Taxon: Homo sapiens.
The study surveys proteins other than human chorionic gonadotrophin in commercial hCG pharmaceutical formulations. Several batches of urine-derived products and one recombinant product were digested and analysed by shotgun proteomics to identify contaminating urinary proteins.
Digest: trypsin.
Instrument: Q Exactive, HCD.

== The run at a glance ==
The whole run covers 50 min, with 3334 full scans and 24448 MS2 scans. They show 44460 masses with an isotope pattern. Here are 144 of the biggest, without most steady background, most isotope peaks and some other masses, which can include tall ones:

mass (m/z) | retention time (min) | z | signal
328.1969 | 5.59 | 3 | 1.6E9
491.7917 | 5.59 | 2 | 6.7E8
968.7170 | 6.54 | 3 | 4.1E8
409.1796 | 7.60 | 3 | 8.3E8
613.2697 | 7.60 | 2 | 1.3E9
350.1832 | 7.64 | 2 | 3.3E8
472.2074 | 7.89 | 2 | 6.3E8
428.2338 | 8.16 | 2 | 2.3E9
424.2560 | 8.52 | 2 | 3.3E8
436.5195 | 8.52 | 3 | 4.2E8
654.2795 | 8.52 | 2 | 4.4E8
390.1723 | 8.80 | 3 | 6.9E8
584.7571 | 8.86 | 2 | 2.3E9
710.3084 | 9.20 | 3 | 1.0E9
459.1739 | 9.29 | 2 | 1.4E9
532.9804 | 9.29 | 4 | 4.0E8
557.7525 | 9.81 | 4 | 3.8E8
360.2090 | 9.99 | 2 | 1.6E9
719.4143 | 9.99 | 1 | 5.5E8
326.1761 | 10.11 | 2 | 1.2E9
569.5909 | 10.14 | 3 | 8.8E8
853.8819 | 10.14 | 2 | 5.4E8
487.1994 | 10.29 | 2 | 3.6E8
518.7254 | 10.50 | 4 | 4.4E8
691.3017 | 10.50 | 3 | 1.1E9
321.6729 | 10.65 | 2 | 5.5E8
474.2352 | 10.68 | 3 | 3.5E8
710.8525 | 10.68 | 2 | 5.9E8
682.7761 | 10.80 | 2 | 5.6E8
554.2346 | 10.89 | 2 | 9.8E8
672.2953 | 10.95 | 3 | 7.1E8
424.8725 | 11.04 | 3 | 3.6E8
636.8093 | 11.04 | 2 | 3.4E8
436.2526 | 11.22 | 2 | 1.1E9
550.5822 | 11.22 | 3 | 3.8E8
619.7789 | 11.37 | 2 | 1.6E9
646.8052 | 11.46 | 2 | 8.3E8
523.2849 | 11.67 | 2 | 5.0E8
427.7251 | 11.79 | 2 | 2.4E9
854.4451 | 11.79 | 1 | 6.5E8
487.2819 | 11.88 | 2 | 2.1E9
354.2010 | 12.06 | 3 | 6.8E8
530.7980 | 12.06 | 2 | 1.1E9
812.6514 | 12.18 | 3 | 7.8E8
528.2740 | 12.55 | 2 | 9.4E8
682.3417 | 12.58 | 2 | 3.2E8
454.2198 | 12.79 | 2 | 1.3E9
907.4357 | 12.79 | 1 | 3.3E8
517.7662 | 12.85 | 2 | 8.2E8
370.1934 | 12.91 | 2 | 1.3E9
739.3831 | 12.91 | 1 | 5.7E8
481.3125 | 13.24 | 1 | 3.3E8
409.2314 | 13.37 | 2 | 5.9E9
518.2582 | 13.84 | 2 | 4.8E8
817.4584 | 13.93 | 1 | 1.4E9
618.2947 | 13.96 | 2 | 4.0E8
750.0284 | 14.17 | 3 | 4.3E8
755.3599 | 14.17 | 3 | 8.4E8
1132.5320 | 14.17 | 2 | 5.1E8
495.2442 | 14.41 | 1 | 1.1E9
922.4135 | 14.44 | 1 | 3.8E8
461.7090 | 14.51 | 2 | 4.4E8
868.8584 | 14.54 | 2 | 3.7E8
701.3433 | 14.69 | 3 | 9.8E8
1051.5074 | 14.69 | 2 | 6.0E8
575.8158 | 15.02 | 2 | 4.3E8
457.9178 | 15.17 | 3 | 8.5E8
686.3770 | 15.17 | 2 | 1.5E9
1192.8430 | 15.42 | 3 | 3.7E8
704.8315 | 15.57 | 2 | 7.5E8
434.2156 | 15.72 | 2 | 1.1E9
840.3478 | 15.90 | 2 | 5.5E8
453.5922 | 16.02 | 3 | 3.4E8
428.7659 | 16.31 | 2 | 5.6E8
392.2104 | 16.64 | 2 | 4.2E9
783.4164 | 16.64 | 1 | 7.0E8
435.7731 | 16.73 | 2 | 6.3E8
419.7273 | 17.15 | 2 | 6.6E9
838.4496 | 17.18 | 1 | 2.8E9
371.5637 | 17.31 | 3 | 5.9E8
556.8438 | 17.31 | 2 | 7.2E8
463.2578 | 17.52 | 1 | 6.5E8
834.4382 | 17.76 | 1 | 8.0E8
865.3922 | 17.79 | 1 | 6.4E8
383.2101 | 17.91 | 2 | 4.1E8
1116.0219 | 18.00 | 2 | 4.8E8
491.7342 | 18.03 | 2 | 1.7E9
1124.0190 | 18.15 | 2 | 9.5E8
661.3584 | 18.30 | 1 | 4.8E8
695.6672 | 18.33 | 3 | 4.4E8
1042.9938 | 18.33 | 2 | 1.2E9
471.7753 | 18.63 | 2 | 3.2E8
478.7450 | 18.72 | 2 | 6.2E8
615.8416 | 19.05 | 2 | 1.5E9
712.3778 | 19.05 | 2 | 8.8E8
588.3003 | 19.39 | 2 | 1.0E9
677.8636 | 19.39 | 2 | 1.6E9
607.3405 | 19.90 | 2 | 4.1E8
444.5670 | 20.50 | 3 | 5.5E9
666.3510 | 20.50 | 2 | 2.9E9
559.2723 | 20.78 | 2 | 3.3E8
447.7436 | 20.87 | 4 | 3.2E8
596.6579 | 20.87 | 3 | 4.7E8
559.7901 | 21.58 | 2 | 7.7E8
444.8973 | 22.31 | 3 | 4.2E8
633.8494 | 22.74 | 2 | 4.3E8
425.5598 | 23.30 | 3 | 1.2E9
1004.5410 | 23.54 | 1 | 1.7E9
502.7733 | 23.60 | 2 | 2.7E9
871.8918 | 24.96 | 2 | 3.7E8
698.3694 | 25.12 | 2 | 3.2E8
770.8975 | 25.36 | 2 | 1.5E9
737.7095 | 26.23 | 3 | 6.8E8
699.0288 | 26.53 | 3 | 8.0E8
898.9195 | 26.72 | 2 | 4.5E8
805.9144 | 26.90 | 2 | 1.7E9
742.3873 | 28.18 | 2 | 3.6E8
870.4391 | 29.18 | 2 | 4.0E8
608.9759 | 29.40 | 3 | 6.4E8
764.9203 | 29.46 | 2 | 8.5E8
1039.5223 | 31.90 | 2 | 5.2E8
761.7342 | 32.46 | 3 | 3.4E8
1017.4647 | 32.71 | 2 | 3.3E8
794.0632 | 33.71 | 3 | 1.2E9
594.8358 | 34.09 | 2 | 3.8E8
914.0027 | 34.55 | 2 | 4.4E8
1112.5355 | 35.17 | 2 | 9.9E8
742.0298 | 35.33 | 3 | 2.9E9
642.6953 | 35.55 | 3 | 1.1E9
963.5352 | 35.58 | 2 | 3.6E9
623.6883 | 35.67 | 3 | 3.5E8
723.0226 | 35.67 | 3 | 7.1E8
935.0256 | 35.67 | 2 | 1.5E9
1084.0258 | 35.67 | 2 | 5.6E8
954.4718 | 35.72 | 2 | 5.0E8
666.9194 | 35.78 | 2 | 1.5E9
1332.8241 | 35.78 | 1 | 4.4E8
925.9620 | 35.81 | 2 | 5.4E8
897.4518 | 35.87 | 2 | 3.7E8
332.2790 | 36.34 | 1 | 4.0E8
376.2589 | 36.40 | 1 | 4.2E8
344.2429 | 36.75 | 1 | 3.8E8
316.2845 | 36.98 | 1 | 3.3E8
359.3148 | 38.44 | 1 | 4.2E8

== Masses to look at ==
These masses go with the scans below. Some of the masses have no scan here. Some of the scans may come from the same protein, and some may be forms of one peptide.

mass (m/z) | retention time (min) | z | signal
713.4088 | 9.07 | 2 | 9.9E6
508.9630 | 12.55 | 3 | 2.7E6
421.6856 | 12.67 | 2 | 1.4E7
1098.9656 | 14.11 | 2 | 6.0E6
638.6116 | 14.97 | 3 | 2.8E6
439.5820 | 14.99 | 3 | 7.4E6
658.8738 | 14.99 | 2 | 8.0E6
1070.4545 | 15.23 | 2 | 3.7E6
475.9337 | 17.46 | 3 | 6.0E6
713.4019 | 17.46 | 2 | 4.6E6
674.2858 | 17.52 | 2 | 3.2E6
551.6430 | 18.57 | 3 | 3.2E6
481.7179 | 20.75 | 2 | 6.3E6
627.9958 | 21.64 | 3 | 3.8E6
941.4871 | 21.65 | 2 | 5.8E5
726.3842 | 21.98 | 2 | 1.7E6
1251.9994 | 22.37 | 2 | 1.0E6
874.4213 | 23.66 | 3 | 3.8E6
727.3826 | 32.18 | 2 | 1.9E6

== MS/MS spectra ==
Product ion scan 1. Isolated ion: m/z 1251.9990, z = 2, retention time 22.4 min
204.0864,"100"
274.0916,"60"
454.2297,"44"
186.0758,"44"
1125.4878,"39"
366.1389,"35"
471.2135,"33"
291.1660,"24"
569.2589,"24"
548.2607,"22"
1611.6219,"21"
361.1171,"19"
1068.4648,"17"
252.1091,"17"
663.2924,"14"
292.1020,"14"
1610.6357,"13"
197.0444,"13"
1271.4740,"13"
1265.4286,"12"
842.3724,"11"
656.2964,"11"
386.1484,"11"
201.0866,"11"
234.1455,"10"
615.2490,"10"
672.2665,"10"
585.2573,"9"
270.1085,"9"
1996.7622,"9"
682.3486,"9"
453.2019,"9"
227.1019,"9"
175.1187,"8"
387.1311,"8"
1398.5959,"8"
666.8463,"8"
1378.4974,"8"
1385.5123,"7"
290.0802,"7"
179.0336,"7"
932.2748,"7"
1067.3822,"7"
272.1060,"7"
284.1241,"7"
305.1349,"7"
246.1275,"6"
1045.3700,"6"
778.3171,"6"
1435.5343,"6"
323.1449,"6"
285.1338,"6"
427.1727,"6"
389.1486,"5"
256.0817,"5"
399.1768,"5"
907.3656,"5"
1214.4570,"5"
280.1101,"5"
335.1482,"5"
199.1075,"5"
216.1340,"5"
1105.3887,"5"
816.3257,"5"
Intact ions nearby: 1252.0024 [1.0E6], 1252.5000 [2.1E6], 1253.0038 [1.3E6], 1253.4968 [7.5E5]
Candidate peptides:
- WFHNAC[Carbamidomethyl]C[Carbamidomethyl]EC[Carbamidomethyl]IGPEC[Carbamidomethyl]IDYGSK	0.99
Source protein: Twisted gastrulation protein homolog 1 (TWSG1, Q9GZX9)
Marked peaks:
ion	m/z
y2	234.1455
y3	291.1660
y4	454.2297
y5	569.2589
y7	842.3724
y9	1068.4648
y10	1125.4878
y12	1398.5959
b3	471.2135
b4	585.2573
b5	656.2964
b6	816.3257
b8	1105.3887
b9	1265.4286
b11	1435.5343
y2-H2O	216.1340
b3-H2O	453.2019
int GPE	284.1241
int HNA	323.1449
int PEC[Carbamidomethyl]	387.1311
int C[Carbamidomethyl]ID	389.1486
int FHN	399.1768
int PEC[Carbamidomethyl]ID	615.2490

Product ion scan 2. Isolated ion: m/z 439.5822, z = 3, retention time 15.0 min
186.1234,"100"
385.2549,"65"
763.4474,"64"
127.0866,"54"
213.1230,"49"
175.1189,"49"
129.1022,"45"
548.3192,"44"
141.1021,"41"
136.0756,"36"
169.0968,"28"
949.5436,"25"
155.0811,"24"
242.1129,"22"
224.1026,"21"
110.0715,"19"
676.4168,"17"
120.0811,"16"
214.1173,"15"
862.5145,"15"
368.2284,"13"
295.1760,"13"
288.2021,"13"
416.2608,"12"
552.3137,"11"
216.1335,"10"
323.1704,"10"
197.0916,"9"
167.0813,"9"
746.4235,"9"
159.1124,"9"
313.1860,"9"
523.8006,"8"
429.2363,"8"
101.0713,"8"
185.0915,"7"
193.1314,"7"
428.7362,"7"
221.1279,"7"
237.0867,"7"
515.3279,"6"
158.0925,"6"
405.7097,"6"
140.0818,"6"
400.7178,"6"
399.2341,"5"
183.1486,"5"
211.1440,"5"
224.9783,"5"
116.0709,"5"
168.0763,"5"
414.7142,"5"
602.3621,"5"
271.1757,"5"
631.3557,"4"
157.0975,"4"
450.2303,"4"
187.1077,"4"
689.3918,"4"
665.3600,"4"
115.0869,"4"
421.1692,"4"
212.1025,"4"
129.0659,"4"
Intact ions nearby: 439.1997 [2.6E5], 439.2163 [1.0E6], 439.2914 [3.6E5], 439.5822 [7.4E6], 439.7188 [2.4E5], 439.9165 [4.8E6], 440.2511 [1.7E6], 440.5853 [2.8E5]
Candidate peptides:
- NVGPSVSKYPLR	0.99
Source protein: Fibronectin (FN1, P02751)
Marked peaks:
ion	m/z
y1	175.1189
y2	288.2021
y3	385.2549
y3++	193.1314
y4	548.3192
y5	676.4168
y6	763.4474
y7	862.5145
y8	949.5436
y9++	523.8006
y10++	552.3137
b2	214.1173
y1-NH3	158.0925
y2-NH3	271.1757
y3-NH3	368.2284
y6-NH3	746.4235
b2-NH3	197.0916
a2	186.1234
int GP-CO	127.0866
int VG-CO	129.1022
int GP	155.0811
int VG	157.0975
int SV-CO	159.1124
int PS-H2O	167.0813
int SV-H2O	169.0968
int PL-CO	183.1486
int PS	185.0915
int SV	187.1077
int PL	211.1440
int SK	216.1335
int GPS-H2O	224.1026
int GPS	242.1129
Imm-Y	136.0756

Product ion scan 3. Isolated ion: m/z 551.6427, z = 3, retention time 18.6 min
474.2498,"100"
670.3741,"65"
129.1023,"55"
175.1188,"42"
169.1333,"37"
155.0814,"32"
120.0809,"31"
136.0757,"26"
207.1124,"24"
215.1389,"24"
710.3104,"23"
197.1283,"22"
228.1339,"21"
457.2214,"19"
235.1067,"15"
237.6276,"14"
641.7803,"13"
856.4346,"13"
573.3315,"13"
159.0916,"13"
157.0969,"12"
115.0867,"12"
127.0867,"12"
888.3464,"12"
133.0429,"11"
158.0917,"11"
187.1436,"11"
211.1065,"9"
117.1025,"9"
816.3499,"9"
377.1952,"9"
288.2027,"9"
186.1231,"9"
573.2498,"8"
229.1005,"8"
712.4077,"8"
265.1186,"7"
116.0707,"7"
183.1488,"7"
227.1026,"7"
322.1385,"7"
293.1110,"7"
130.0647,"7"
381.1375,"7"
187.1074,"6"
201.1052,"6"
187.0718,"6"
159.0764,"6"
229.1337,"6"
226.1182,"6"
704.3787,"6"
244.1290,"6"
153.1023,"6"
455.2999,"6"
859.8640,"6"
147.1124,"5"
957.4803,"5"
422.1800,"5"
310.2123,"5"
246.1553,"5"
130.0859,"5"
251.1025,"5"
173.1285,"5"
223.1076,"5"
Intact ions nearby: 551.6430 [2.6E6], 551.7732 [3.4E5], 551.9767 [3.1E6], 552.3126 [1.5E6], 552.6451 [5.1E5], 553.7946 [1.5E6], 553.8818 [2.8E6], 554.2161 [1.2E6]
Candidate peptides:
- VQKVQLTGEPVPMAR	0.99
Source protein: Poliovirus receptor (PVR, P15151)
Marked peaks:
ion	m/z
y1	175.1188
y2	246.1553
y3	377.1952
y4	474.2498
y4++	237.6276
y6	670.3741
y8	856.4346
y9	957.4803
b2	228.1339
b4	455.2999
b13++	704.3787
y1-NH3	158.0917
y4-NH3	457.2214
b2-NH3	211.1065

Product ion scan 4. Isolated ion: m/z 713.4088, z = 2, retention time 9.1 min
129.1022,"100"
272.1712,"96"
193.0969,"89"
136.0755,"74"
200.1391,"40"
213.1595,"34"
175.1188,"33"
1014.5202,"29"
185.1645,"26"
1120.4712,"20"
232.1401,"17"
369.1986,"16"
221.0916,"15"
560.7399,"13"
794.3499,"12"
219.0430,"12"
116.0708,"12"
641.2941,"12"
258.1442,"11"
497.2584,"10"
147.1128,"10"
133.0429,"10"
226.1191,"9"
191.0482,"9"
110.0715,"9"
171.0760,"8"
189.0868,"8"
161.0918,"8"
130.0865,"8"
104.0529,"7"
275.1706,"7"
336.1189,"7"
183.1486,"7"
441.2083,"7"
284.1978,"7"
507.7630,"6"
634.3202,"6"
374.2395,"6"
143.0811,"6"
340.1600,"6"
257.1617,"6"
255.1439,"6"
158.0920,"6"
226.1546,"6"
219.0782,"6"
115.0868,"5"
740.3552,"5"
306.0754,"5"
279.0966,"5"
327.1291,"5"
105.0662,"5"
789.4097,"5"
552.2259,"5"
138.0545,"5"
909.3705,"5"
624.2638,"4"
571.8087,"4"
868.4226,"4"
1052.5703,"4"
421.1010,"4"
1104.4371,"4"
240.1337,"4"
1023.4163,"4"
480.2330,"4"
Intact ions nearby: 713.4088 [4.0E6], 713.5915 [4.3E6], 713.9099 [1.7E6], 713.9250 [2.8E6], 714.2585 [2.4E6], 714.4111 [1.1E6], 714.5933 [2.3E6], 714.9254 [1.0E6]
Candidate peptides:
- VLAKPQNTAEVQK	0.99
Source protein: Poliovirus receptor (PVR, P15151)
Marked peaks:
ion	m/z
y1	147.1128
y2	275.1706
y3	374.2395
y7	789.4097
y9	1014.5202
y9++	507.7630
y10++	571.8087
b2	213.1595
b3	284.1978
b10	1052.5703
y1-H2O	129.1022
y1-NH3	130.0865
y2-H2O	257.1617
y2-NH3	258.1442
a2	185.1645

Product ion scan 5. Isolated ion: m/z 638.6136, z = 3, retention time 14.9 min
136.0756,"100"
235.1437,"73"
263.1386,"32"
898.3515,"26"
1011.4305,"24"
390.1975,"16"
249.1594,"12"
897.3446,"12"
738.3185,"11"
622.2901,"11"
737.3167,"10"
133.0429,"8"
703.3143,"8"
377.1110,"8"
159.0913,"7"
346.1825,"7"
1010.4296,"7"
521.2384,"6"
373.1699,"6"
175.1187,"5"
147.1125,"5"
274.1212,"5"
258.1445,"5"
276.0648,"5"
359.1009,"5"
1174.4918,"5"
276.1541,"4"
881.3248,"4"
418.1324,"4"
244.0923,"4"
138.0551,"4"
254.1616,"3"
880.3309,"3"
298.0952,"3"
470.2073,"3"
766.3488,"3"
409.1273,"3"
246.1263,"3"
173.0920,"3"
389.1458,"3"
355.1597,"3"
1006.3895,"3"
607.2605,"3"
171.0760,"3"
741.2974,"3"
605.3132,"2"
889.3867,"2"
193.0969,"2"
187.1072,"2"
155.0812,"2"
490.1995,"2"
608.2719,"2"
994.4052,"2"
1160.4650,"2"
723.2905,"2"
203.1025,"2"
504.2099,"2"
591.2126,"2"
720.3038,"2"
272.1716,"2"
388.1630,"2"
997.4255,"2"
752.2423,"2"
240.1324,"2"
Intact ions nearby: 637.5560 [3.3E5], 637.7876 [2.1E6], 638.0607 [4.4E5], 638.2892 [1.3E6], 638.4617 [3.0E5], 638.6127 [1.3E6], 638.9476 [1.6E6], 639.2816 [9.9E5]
Candidate peptides:
- RPHC[Carbamidomethyl]GWC[Carbamidomethyl]AWGGQDGGGR	0.90
Source protein: Multiple epidermal growth factor-like domains protein 8 (MEGF8, Q7Z7M0)
Marked peaks:
ion	m/z
y1	175.1187
y4	346.1825
y8	703.3143
y9	889.3867
b2	254.1616
b5	608.2719
b3-H2O++	187.1072
b8-H2O++	504.2099
Imm-C(cam)	133.0429
Imm-W	159.0913

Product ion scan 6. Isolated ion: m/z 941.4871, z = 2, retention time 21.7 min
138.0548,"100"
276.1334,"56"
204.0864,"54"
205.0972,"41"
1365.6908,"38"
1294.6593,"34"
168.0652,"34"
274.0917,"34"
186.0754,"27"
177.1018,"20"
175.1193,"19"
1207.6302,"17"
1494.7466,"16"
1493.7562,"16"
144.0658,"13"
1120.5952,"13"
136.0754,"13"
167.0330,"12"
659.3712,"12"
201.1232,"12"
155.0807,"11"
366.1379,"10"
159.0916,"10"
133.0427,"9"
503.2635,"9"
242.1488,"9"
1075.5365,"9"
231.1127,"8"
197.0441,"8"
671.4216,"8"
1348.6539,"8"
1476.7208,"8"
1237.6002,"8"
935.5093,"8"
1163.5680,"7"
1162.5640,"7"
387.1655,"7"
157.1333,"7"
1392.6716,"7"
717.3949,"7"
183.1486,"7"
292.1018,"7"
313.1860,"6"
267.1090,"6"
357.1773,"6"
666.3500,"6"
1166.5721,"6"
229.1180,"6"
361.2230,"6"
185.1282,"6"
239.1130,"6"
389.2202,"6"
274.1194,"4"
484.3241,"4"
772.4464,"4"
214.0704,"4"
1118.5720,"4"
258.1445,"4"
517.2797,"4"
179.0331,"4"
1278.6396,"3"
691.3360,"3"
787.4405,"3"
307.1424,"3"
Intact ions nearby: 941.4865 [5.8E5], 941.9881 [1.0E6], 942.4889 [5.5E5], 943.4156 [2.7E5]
Candidate peptides:
- GFALQASSGQYIRPMQK	0.99
Source protein: Pappalysin-2 (PAPPA2, Q9BXP8)
Marked peaks:
ion	m/z
y4	503.2635
y5	659.3712
y6	772.4464
y7	935.5093
y9	1120.5952
y10	1207.6302
y11	1294.6593
y12	1365.6908
y13	1493.7562
b2	205.0972
b3	276.1334
b4	389.2202
b5	517.2797
y2-NH3	258.1445
y12-NH3	1348.6539
y13-NH3	1476.7208
a2	177.1018
a4	361.2230
int ALQ	313.1860
Imm-Y	136.0754

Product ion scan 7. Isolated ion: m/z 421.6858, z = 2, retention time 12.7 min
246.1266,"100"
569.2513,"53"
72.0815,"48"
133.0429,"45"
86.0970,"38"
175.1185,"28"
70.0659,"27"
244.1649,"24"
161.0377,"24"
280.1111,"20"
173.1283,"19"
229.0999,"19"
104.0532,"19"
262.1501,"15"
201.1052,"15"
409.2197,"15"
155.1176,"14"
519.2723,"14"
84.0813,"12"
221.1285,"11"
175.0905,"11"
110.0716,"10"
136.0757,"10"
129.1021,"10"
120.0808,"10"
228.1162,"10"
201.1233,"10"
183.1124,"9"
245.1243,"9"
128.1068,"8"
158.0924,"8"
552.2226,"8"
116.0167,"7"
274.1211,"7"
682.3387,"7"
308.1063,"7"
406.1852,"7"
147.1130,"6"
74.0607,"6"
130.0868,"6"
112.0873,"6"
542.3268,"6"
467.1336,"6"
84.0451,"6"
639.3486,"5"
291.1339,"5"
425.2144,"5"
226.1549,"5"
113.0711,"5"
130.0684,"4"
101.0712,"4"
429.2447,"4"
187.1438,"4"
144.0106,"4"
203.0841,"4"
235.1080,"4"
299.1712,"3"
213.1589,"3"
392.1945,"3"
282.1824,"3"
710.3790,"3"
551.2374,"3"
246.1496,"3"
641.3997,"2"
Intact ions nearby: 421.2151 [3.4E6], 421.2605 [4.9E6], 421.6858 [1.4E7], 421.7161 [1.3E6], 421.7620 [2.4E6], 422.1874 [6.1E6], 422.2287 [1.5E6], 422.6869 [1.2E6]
Candidate peptides:
- C[Carbamidomethyl]IDYGSK	0.55
Source protein: Twisted gastrulation protein homolog 1 (TWSG1, Q9GZX9), if the peptide is right
Marked peaks:
ion	m/z
y1	147.1130
y5	569.2513
y6	682.3387
b2	274.1211
b4	552.2226
y1-H2O	129.1021
y1-NH3	130.0868
y5-H2O	551.2374
a1	133.0429
a2	246.1266
Imm-K-NH3	84.0813
Imm-L/I	86.0970
Imm-Y	136.0757

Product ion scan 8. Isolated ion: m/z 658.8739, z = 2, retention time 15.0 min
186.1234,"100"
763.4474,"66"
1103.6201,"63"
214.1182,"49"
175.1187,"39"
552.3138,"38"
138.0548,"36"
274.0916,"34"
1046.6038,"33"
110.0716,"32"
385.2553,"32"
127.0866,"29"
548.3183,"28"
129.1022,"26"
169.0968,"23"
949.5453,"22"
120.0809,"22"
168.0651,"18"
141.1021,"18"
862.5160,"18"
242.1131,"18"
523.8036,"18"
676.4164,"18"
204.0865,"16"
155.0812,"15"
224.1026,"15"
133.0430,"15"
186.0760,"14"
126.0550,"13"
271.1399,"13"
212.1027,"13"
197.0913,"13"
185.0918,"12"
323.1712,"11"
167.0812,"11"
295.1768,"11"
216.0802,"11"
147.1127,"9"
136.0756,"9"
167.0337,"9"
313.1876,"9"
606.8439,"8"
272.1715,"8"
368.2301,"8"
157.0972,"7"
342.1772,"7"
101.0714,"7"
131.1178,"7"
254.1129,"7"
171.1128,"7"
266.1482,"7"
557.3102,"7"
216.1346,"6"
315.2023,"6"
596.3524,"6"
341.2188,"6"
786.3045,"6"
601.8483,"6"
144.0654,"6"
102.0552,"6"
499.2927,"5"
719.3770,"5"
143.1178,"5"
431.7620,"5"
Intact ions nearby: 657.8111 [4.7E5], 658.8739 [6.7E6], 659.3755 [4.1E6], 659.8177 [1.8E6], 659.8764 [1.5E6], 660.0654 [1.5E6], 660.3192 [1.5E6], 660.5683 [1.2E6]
Same neutral mass as scan 2, in a different charge state and at about the same time. Recurring here: that scan's y3, y4, y5, y6, y7, y8, y9++ and y10++.
Candidate peptides:
- NVGPSVSKYPLR	0.99
Source protein: Fibronectin (FN1, P02751)
Marked peaks:
ion	m/z
y1	175.1187
y3	385.2553
y4	548.3183
y5	676.4164
y6	763.4474
y7	862.5160
y7++	431.7620
y8	949.5453
y9	1046.6038
y9++	523.8036
y10	1103.6201
y10++	552.3138
y11++	601.8483
b2	214.1182
b3	271.1399
y3-NH3	368.2301
b2-NH3	197.0913
b3-NH3	254.1129
a2	186.1234
int GP-CO	127.0866
int VG-CO	129.1022
int GP	155.0812
int VG	157.0972
int PS-H2O	167.0812
int PS	185.0918
int SK	216.1346
int GPS-H2O	224.1026
int GPS	242.1131
int VSK	315.2023
Imm-Y	136.0756

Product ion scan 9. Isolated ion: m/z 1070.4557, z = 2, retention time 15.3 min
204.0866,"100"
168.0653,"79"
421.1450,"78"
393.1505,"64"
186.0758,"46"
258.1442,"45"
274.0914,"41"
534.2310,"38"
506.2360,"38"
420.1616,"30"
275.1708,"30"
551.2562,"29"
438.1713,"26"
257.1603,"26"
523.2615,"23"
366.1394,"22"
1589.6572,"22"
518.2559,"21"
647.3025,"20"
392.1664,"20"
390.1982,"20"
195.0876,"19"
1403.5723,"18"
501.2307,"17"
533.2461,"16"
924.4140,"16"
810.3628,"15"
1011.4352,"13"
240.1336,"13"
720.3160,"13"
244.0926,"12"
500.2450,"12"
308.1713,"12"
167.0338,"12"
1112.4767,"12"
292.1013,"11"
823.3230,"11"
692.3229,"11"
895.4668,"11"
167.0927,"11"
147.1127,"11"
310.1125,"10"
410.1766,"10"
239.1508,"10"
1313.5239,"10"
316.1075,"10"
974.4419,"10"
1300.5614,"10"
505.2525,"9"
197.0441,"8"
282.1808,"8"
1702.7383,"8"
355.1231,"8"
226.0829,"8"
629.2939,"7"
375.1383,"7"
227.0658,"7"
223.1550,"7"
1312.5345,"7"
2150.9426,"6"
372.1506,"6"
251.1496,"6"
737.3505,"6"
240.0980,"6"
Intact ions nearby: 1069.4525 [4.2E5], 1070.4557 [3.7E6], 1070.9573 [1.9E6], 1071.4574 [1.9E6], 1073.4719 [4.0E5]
Candidate peptides:
- QDGHLWCSTTSNYEQDQK	0.99
Source protein: Fibronectin (FN1, P02751)
Marked peaks:
ion	m/z
y1	147.1127
y2	275.1708
y3	390.1982
y4	518.2559
y5	647.3025
y6	810.3628
y8	1011.4352
y9	1112.4767
y11	1300.5614
y12	1403.5723
y13	1589.6572
y14	1702.7383
b2	244.0926
b4	438.1713
b5	551.2562
y2-H2O	257.1603
y2-NH3	258.1442
y4-H2O	500.2450
y4-NH3	501.2307
y5-H2O	629.2939
b2-H2O	226.0829
b2-NH3	227.0658
b4-H2O	420.1616
b4-NH3	421.1450
b5-H2O	533.2461
b5-NH3	534.2310
b6-NH3	720.3160
b7-NH3	823.3230
b12-H2O	1312.5345
b12-NH3	1313.5239
a4	410.1766
a5	523.2615
int GH-CO	167.0927
int GH	195.0876
int HL-CO	223.1550
int HL	251.1496
int GHL	308.1713
int DGH	310.1125
int QDQ	372.1506

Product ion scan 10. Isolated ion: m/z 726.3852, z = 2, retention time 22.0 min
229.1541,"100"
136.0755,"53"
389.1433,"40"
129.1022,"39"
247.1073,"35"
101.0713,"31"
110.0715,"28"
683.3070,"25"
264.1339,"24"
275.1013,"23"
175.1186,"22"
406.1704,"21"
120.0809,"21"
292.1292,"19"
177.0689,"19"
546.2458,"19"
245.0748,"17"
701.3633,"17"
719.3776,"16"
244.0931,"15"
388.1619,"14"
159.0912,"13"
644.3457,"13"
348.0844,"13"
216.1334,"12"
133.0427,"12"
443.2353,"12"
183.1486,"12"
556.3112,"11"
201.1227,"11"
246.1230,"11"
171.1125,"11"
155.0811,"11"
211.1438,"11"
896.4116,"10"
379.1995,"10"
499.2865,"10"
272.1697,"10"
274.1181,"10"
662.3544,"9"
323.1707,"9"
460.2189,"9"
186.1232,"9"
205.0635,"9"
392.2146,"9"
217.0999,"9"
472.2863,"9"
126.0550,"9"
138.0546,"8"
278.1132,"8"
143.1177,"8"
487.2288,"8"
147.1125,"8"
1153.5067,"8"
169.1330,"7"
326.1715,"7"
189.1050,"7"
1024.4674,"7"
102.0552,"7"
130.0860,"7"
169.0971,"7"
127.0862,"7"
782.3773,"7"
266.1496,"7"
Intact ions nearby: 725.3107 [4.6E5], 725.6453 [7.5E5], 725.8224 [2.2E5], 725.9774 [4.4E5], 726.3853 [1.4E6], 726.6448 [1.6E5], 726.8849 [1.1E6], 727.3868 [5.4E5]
Candidate peptides:
- QYNVGPSVSKYPL	0.70
Source protein: Fibronectin (FN1, P02751), if the peptide is right
Marked peaks:
ion	m/z
y2	229.1541
y3	392.2146
y12++	662.3544
b2	292.1292
b3	406.1704
y2-H2O	211.1438
b2-H2O	274.1181
b2-NH3	275.1013
b3-H2O	388.1619
b3-NH3	389.1433
b4-H2O	487.2288
a1	101.0713
a2	264.1339
int SKY	379.1995
int PSVSK	499.2865
Imm-Y	136.0755

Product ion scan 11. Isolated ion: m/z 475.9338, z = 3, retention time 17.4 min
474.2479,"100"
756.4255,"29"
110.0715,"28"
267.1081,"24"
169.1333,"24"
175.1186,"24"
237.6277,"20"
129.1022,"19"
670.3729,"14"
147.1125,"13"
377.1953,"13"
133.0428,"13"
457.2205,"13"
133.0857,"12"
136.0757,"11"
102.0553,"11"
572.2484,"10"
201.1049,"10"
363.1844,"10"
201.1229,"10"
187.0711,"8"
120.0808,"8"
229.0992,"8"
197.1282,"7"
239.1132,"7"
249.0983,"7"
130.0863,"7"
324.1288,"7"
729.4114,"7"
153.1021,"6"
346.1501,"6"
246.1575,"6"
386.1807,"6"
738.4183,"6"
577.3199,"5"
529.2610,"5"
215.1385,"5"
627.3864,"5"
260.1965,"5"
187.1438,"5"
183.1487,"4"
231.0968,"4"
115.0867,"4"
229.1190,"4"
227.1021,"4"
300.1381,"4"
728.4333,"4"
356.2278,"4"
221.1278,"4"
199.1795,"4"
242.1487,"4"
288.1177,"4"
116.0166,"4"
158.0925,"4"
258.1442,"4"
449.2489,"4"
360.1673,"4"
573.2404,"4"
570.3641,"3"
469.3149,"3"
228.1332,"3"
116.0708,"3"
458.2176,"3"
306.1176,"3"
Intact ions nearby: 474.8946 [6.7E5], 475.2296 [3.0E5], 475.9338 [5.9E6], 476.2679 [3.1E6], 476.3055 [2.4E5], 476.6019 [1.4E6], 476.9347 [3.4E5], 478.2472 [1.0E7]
Compared with scan 3, the neutral mass is about 227.13 Da lighter. Recurring here: scan 3's y1, y2, y3, y4, y4++ and y6.
Candidate peptides:
- KVQLTGEPVPMAR	0.99
Source protein: Poliovirus receptor (PVR, P15151)
Marked peaks:
ion	m/z
y1	175.1186
y2	246.1575
y3	377.1953
y4	474.2479
y4++	237.6277
y6	670.3729
b3	356.2278
b4	469.3149
b5	570.3641
b6	627.3864
b7	756.4255
y1-NH3	158.0925
y3-NH3	360.1673
y4-NH3	457.2205
y4-NH3++	229.1190
b7-H2O	738.4183
a7	728.4333
int PV-CO	169.1333
int GE	187.0711
int LT-CO	187.1438
int PV	197.1282
int PM-CO	201.1049
int LT	215.1385
int EP	227.1021
int VQ	228.1332
int PM	229.0992
int QL	242.1487
int TGE	288.1177
int PMA	300.1381
Imm-E	102.0553

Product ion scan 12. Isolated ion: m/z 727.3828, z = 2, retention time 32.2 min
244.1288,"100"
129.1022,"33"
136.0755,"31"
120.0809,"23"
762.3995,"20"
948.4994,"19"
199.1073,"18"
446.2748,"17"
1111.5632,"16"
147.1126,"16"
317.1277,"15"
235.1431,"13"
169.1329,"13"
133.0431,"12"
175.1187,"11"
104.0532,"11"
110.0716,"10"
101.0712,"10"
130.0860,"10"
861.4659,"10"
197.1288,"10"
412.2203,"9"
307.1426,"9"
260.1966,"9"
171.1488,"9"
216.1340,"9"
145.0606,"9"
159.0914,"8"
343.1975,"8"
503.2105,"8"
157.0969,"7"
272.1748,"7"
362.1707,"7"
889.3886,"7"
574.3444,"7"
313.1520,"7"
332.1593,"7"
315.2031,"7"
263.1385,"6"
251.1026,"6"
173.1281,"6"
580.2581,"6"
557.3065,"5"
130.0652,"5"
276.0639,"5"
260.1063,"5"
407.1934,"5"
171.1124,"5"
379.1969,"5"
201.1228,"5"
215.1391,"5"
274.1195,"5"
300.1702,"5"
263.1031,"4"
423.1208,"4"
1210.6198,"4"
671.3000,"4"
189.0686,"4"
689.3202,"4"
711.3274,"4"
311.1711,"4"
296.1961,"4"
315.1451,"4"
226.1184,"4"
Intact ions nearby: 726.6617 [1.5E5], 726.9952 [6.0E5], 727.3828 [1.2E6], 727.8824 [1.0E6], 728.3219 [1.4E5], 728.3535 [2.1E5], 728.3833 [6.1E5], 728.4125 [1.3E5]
Candidate peptides:
- SGVVYSVGMQWLK	0.99
Source protein: Fibronectin (FN1, P02751)
Marked peaks:
ion	m/z
y1	147.1126
y2	260.1966
y3	446.2748
y6	762.3995
y7	861.4659
y8	948.4994
y9	1111.5632
y10	1210.6198
b2	145.0606
b3	244.1288
b4	343.1975
y1-H2O	129.1022
y1-NH3	130.0860
y4-NH3	557.3065
b3-H2O	226.1184
a3	216.1340
a4	315.2031
int GV	157.0969
int GM	189.0686
int VY-CO	235.1431
int YS	251.1026
int MQ	260.1063
int VY	263.1385
int WL-CO	272.1748
int WL	300.1702
int QW	315.1451
int GMQ	317.1277
int YSVG	407.1934
int GMQW	503.2105
Imm-Q	101.0712
Imm-M	104.0532
Imm-Y	136.0755
Imm-W	159.0914

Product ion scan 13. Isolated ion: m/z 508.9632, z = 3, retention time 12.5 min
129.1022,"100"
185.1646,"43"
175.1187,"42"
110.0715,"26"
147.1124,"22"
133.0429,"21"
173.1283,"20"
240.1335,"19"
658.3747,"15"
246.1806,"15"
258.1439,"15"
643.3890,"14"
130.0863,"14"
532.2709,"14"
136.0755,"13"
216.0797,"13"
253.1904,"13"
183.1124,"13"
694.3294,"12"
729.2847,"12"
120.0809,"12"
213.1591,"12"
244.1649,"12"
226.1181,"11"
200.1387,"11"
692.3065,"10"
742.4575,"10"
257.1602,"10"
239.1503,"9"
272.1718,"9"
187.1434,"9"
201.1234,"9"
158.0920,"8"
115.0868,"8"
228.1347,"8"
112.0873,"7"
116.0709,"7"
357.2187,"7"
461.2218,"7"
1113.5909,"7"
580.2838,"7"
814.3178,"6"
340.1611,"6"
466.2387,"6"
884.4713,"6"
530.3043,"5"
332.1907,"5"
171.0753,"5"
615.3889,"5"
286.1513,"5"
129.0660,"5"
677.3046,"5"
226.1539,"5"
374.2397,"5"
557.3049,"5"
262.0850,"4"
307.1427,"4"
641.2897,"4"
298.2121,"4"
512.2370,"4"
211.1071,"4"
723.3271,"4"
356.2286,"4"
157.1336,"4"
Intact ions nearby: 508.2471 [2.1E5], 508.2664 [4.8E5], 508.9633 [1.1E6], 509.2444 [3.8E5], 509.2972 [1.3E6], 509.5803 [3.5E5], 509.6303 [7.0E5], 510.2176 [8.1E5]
Against scan 4, this peptide measures about 99.06 Da heavier. The peaks in common include scan 4's b2. Moved by the same mass, divided by the ion's charge: scan 4's y1 to 246.1806 (y2 here), y2 to 374.2397 (y3 here), y9 to 1113.5909 (y10 here), y9++ to 557.3049 (y10++ here).
Candidate peptides:
- VLAKPQNTAEVQKV	0.70
Source protein: Poliovirus receptor (PVR, P15151), if the peptide is right
Marked peaks:
ion	m/z
y2	246.1806
y3	374.2397
y10	1113.5909
y10++	557.3049
b2	213.1591
y3-H2O	356.2286
y3-NH3	357.2187
a2	185.1646

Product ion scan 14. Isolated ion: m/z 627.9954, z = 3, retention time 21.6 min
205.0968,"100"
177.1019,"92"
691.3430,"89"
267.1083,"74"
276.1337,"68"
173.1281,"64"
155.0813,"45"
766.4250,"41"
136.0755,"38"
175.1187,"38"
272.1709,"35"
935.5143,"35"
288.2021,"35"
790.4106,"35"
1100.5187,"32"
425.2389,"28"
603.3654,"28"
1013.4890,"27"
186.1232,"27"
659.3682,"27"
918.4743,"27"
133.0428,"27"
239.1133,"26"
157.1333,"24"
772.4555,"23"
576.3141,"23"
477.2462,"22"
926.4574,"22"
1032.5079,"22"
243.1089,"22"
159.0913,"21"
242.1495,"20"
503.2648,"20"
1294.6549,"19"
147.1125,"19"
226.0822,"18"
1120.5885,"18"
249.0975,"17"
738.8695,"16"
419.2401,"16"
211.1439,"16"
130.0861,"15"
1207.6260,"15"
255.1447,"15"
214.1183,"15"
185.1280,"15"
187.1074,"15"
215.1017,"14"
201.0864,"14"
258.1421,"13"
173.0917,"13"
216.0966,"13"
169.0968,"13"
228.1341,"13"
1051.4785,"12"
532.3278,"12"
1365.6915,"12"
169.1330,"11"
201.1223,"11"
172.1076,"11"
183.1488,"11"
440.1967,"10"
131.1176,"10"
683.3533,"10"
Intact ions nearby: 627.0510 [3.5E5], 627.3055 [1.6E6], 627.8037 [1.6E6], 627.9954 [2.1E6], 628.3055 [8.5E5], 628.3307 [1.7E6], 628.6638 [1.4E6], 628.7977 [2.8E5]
The same neutral mass as scan 6, at another charge and at about the same time. Shared peaks include that scan's y4, y5, y6, y7, y9, y10, y11 and y12.
Candidate peptides:
- GFALQASSGQYIRPMQK	0.99
Source protein: Pappalysin-2 (PAPPA2, Q9BXP8)
Marked peaks:
ion	m/z
y1	147.1125
y4	503.2648
y5	659.3682
y6	772.4555
y7	935.5143
y9	1120.5885
y10	1207.6260
y11	1294.6549
y12	1365.6915
y12++	683.3533
b2	205.0968
b3	276.1337
y1-NH3	130.0861
y2-NH3	258.1421
y7-NH3	918.4743
a2	177.1019
Imm-Y	136.0755

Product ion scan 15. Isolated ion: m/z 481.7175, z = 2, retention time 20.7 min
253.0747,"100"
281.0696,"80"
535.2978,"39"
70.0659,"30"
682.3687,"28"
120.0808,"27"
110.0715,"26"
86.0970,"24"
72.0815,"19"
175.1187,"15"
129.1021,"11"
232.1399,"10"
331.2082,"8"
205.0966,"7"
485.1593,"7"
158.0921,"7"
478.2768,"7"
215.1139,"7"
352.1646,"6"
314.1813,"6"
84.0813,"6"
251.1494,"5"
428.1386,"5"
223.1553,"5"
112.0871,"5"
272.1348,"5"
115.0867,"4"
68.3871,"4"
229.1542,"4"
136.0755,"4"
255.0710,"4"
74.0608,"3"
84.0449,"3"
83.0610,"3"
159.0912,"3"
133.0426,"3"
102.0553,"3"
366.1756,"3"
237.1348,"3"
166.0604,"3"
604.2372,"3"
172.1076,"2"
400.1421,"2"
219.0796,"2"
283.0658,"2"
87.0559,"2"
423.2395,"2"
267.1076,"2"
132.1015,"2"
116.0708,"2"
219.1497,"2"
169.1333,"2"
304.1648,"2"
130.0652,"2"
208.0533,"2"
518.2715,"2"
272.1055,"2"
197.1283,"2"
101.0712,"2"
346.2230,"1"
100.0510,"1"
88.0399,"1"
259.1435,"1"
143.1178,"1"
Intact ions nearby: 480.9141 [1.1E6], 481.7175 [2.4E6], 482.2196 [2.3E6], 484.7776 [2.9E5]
Candidate peptides:
- C[Pyro-carbamidomethyl]HFGFVGR	0.75
Source protein: Multiple epidermal growth factor-like domains protein 8 (MEGF8, Q7Z7M0), if the peptide is right
Marked peaks:
ion	m/z
y1	175.1187
y2	232.1399
y3	331.2082
y4	478.2768
y5	535.2978
y6	682.3687
b2	281.0696
b3	428.1386
b4	485.1593
y1-NH3	158.0921
y2-NH3	215.1139
y3-NH3	314.1813
y5-NH3	518.2715
a2	253.0747
a3	400.1421
int FG	205.0966
int GFV	304.1648
int FGF	352.1646
Imm-V	72.0815
Imm-H	110.0715
Imm-R-NH3	112.0871
Imm-F	120.0808

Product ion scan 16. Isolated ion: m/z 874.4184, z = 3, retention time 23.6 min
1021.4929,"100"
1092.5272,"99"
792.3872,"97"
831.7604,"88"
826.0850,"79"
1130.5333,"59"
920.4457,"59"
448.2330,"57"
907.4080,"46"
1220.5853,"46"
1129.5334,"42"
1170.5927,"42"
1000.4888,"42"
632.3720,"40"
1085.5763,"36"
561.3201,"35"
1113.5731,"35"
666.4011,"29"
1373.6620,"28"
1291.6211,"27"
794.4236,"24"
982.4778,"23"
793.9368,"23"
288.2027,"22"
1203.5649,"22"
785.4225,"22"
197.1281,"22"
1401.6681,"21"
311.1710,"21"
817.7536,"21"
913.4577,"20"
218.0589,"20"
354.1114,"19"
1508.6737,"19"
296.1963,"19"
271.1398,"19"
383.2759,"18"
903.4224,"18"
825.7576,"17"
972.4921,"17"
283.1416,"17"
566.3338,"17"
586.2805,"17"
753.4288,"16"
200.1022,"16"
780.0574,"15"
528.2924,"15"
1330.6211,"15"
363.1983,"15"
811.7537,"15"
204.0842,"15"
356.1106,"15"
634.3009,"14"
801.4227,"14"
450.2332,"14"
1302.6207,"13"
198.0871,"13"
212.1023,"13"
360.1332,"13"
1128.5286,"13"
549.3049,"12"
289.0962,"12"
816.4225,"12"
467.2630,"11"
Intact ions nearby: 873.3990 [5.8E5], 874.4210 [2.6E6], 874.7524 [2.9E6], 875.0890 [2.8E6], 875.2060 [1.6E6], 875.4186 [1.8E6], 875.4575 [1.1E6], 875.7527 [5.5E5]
Candidate peptides:
- LLRGPESC[Carbamidomethyl]SLGC[Carbamidomethyl]AQATQC[Carbamidomethyl]ALC[Carbamidomethyl]LR	0.99
Source protein: Multiple epidermal growth factor-like domains protein 8 (MEGF8, Q7Z7M0)
Marked peaks:
ion	m/z
y2	288.2027
y3	448.2330
y4	561.3201
y6	792.3872
y7	920.4457
y8	1021.4929
y9	1092.5272
y10	1220.5853
y11	1291.6211
y13	1508.6737
b3	383.2759
b6	666.4011
b7	753.4288
b8	913.4577
b9	1000.4888
b10	1113.5731
b11	1170.5927
b12	1330.6211
b13	1401.6681
y7-NH3	903.4224
y10-NH3	1203.5649
b9-H2O	982.4778
a9	972.4921
a10	1085.5763
a13	1373.6620
int AQ	200.1022
int GC[Carbamidomethyl]	218.0589
int AQA	271.1398
int QC[Carbamidomethyl]	289.0962
int C[Carbamidomethyl]AQ	360.1332

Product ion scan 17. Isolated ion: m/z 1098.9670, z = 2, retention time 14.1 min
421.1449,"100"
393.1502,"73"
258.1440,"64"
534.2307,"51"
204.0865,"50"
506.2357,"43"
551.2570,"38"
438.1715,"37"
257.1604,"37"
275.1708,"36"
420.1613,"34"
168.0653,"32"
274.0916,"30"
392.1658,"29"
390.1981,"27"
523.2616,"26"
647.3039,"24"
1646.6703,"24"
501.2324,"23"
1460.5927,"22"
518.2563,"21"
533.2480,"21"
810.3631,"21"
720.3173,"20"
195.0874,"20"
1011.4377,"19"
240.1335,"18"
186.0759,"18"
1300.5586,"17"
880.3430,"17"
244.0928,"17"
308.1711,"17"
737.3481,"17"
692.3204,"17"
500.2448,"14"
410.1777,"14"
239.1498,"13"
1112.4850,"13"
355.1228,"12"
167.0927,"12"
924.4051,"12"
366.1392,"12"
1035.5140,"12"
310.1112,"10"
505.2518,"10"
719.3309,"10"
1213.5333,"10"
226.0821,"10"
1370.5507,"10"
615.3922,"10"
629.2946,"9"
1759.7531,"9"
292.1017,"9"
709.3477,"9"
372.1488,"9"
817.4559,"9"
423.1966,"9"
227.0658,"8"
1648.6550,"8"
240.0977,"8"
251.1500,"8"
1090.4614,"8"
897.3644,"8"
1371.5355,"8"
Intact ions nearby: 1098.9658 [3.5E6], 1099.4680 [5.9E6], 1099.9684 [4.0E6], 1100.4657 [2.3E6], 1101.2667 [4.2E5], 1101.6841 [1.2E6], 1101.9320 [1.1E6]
Compared with scan 9, this peptide measures about 57.02 Da heavier. Shared peaks include scan 9's y2, y3, y4, y5, y6, y8, y9 and y11. Moved by the same mass: scan 9's y12 to 1460.5927, y13 to 1646.6703, y14 to 1759.7531.
Candidate peptides:
- QDGHLWC[Carbamidomethyl]STTSNYEQDQK	0.99
Source protein: Fibronectin (FN1, P02751)
Marked peaks:
ion	m/z
y2	275.1708
y3	390.1981
y4	518.2563
y5	647.3039
y6	810.3631
y7	924.4051
y8	1011.4377
y9	1112.4850
y10	1213.5333
y11	1300.5586
y12	1460.5927
y13	1646.6703
y14	1759.7531
b2	244.0928
b4	438.1715
b5	551.2570
b7	897.3644
y2-H2O	257.1604
y2-NH3	258.1440
y4-H2O	500.2448
y4-NH3	501.2324
y5-H2O	629.2946
b2-H2O	226.0821
b2-NH3	227.0658
b4-H2O	420.1613
b4-NH3	421.1449
b5-H2O	533.2480
b5-NH3	534.2307
b6-H2O	719.3309
b7-NH3	880.3430
b12-NH3	1370.5507
a4	410.1777
a5	523.2616
p-NH3++	1090.4614
int GH-CO	167.0927
int GH	195.0874
int HL	251.1500
int GHL	308.1711
int QDQ	372.1488
int DGHL	423.1966

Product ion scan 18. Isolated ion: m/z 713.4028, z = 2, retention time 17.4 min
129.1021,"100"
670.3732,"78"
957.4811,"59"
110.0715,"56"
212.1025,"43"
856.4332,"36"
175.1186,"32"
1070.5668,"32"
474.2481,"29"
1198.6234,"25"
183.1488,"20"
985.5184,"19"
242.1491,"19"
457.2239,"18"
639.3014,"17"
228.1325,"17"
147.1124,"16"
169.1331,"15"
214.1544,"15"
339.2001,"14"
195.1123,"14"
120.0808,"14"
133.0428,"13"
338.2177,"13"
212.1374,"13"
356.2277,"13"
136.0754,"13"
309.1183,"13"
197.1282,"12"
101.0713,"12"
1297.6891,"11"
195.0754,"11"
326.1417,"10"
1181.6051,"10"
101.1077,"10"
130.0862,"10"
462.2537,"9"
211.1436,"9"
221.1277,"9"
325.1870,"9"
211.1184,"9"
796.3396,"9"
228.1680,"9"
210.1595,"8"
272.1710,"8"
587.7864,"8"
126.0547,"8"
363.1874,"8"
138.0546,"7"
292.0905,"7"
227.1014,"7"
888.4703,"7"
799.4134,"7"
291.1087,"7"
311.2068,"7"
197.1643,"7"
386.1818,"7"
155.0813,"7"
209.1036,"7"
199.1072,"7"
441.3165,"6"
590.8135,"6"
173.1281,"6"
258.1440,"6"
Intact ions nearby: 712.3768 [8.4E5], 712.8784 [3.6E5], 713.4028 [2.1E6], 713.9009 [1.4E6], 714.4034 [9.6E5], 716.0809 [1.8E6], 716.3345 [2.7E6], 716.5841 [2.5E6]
The same neutral mass as scan 11, at another charge and at about the same time. The peaks in common include that scan's b3, y1, y4 and y6.
Candidate peptides:
- KVQLTGEPVPMAR	0.99
Source protein: Poliovirus receptor (PVR, P15151)
Marked peaks:
ion	m/z
y1	175.1186
y4	474.2481
y6	670.3732
y7	799.4134
y8	856.4332
y9	957.4811
y10	1070.5668
y11	1198.6234
y12	1297.6891
b2	228.1680
b3	356.2277
y4-NH3	457.2239
y11-NH3	1181.6051
b2-H2O	210.1595
b2-NH3	211.1436
b3-H2O	338.2177
b3-NH3	339.2001
a1	101.1077
Imm-Q	101.0713

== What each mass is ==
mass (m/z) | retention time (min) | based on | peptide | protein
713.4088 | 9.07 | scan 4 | VLAKPQNTAEVQK | PVR
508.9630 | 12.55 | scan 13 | VLAKPQNTAEVQKV (uncertain) | PVR, if the peptide is right
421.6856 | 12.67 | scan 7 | C[Carbamidomethyl]IDYGSK (uncertain) | TWSG1, if the peptide is right
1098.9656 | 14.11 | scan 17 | QDGHLWC[Carbamidomethyl]STTSNYEQDQK | FN1
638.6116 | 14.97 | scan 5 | RPHC[Carbamidomethyl]GWC[Carbamidomethyl]AWGGQDGGGR | MEGF8
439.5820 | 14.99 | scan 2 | NVGPSVSKYPLR | FN1
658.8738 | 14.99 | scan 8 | NVGPSVSKYPLR | FN1
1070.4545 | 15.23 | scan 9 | QDGHLWCSTTSNYEQDQK | FN1
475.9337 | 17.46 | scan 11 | KVQLTGEPVPMAR | PVR
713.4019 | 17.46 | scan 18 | KVQLTGEPVPMAR | PVR
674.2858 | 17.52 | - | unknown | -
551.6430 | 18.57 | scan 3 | VQKVQLTGEPVPMAR | PVR
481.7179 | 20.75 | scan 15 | C[Pyro-carbamidomethyl]HFGFVGR (uncertain) | MEGF8, if the peptide is right
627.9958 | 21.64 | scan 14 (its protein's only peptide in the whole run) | GFALQASSGQYIRPMQK | PAPPA2 (rests on one peptide)
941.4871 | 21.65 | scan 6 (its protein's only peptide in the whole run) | GFALQASSGQYIRPMQK | PAPPA2 (rests on one peptide)
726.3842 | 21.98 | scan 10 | QYNVGPSVSKYPL (uncertain) | FN1, if the peptide is right
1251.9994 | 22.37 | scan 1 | WFHNAC[Carbamidomethyl]C[Carbamidomethyl]EC[Carbamidomethyl]IGPEC[Carbamidomethyl]IDYGSK | TWSG1
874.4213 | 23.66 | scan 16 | LLRGPESC[Carbamidomethyl]SLGC[Carbamidomethyl]AQATQC[Carbamidomethyl]ALC[Carbamidomethyl]LR | MEGF8
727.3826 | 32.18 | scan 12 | SGVVYSVGMQWLK | FN1

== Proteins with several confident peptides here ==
- Scans 2, 8, 9, 12 and 17: 3 peptides of Fibronectin (FN1, P02751). These scans cover residues 312-324, 380-397 and 1043-1054 of its 2477 residues. Scan 10 may belong here too.
- Scans 3, 4, 11 and 18: 3 peptides of Poliovirus receptor (PVR, P15151). These scans cover residues 141-165 of its 417 residues. Scan 13 may belong here too.
- Scans 5 and 16: 2 peptides of Multiple epidermal growth factor-like domains protein 8 (MEGF8, Q7Z7M0). These scans cover residues 2110-2149 of its 2845 residues. Scan 15 may belong here too.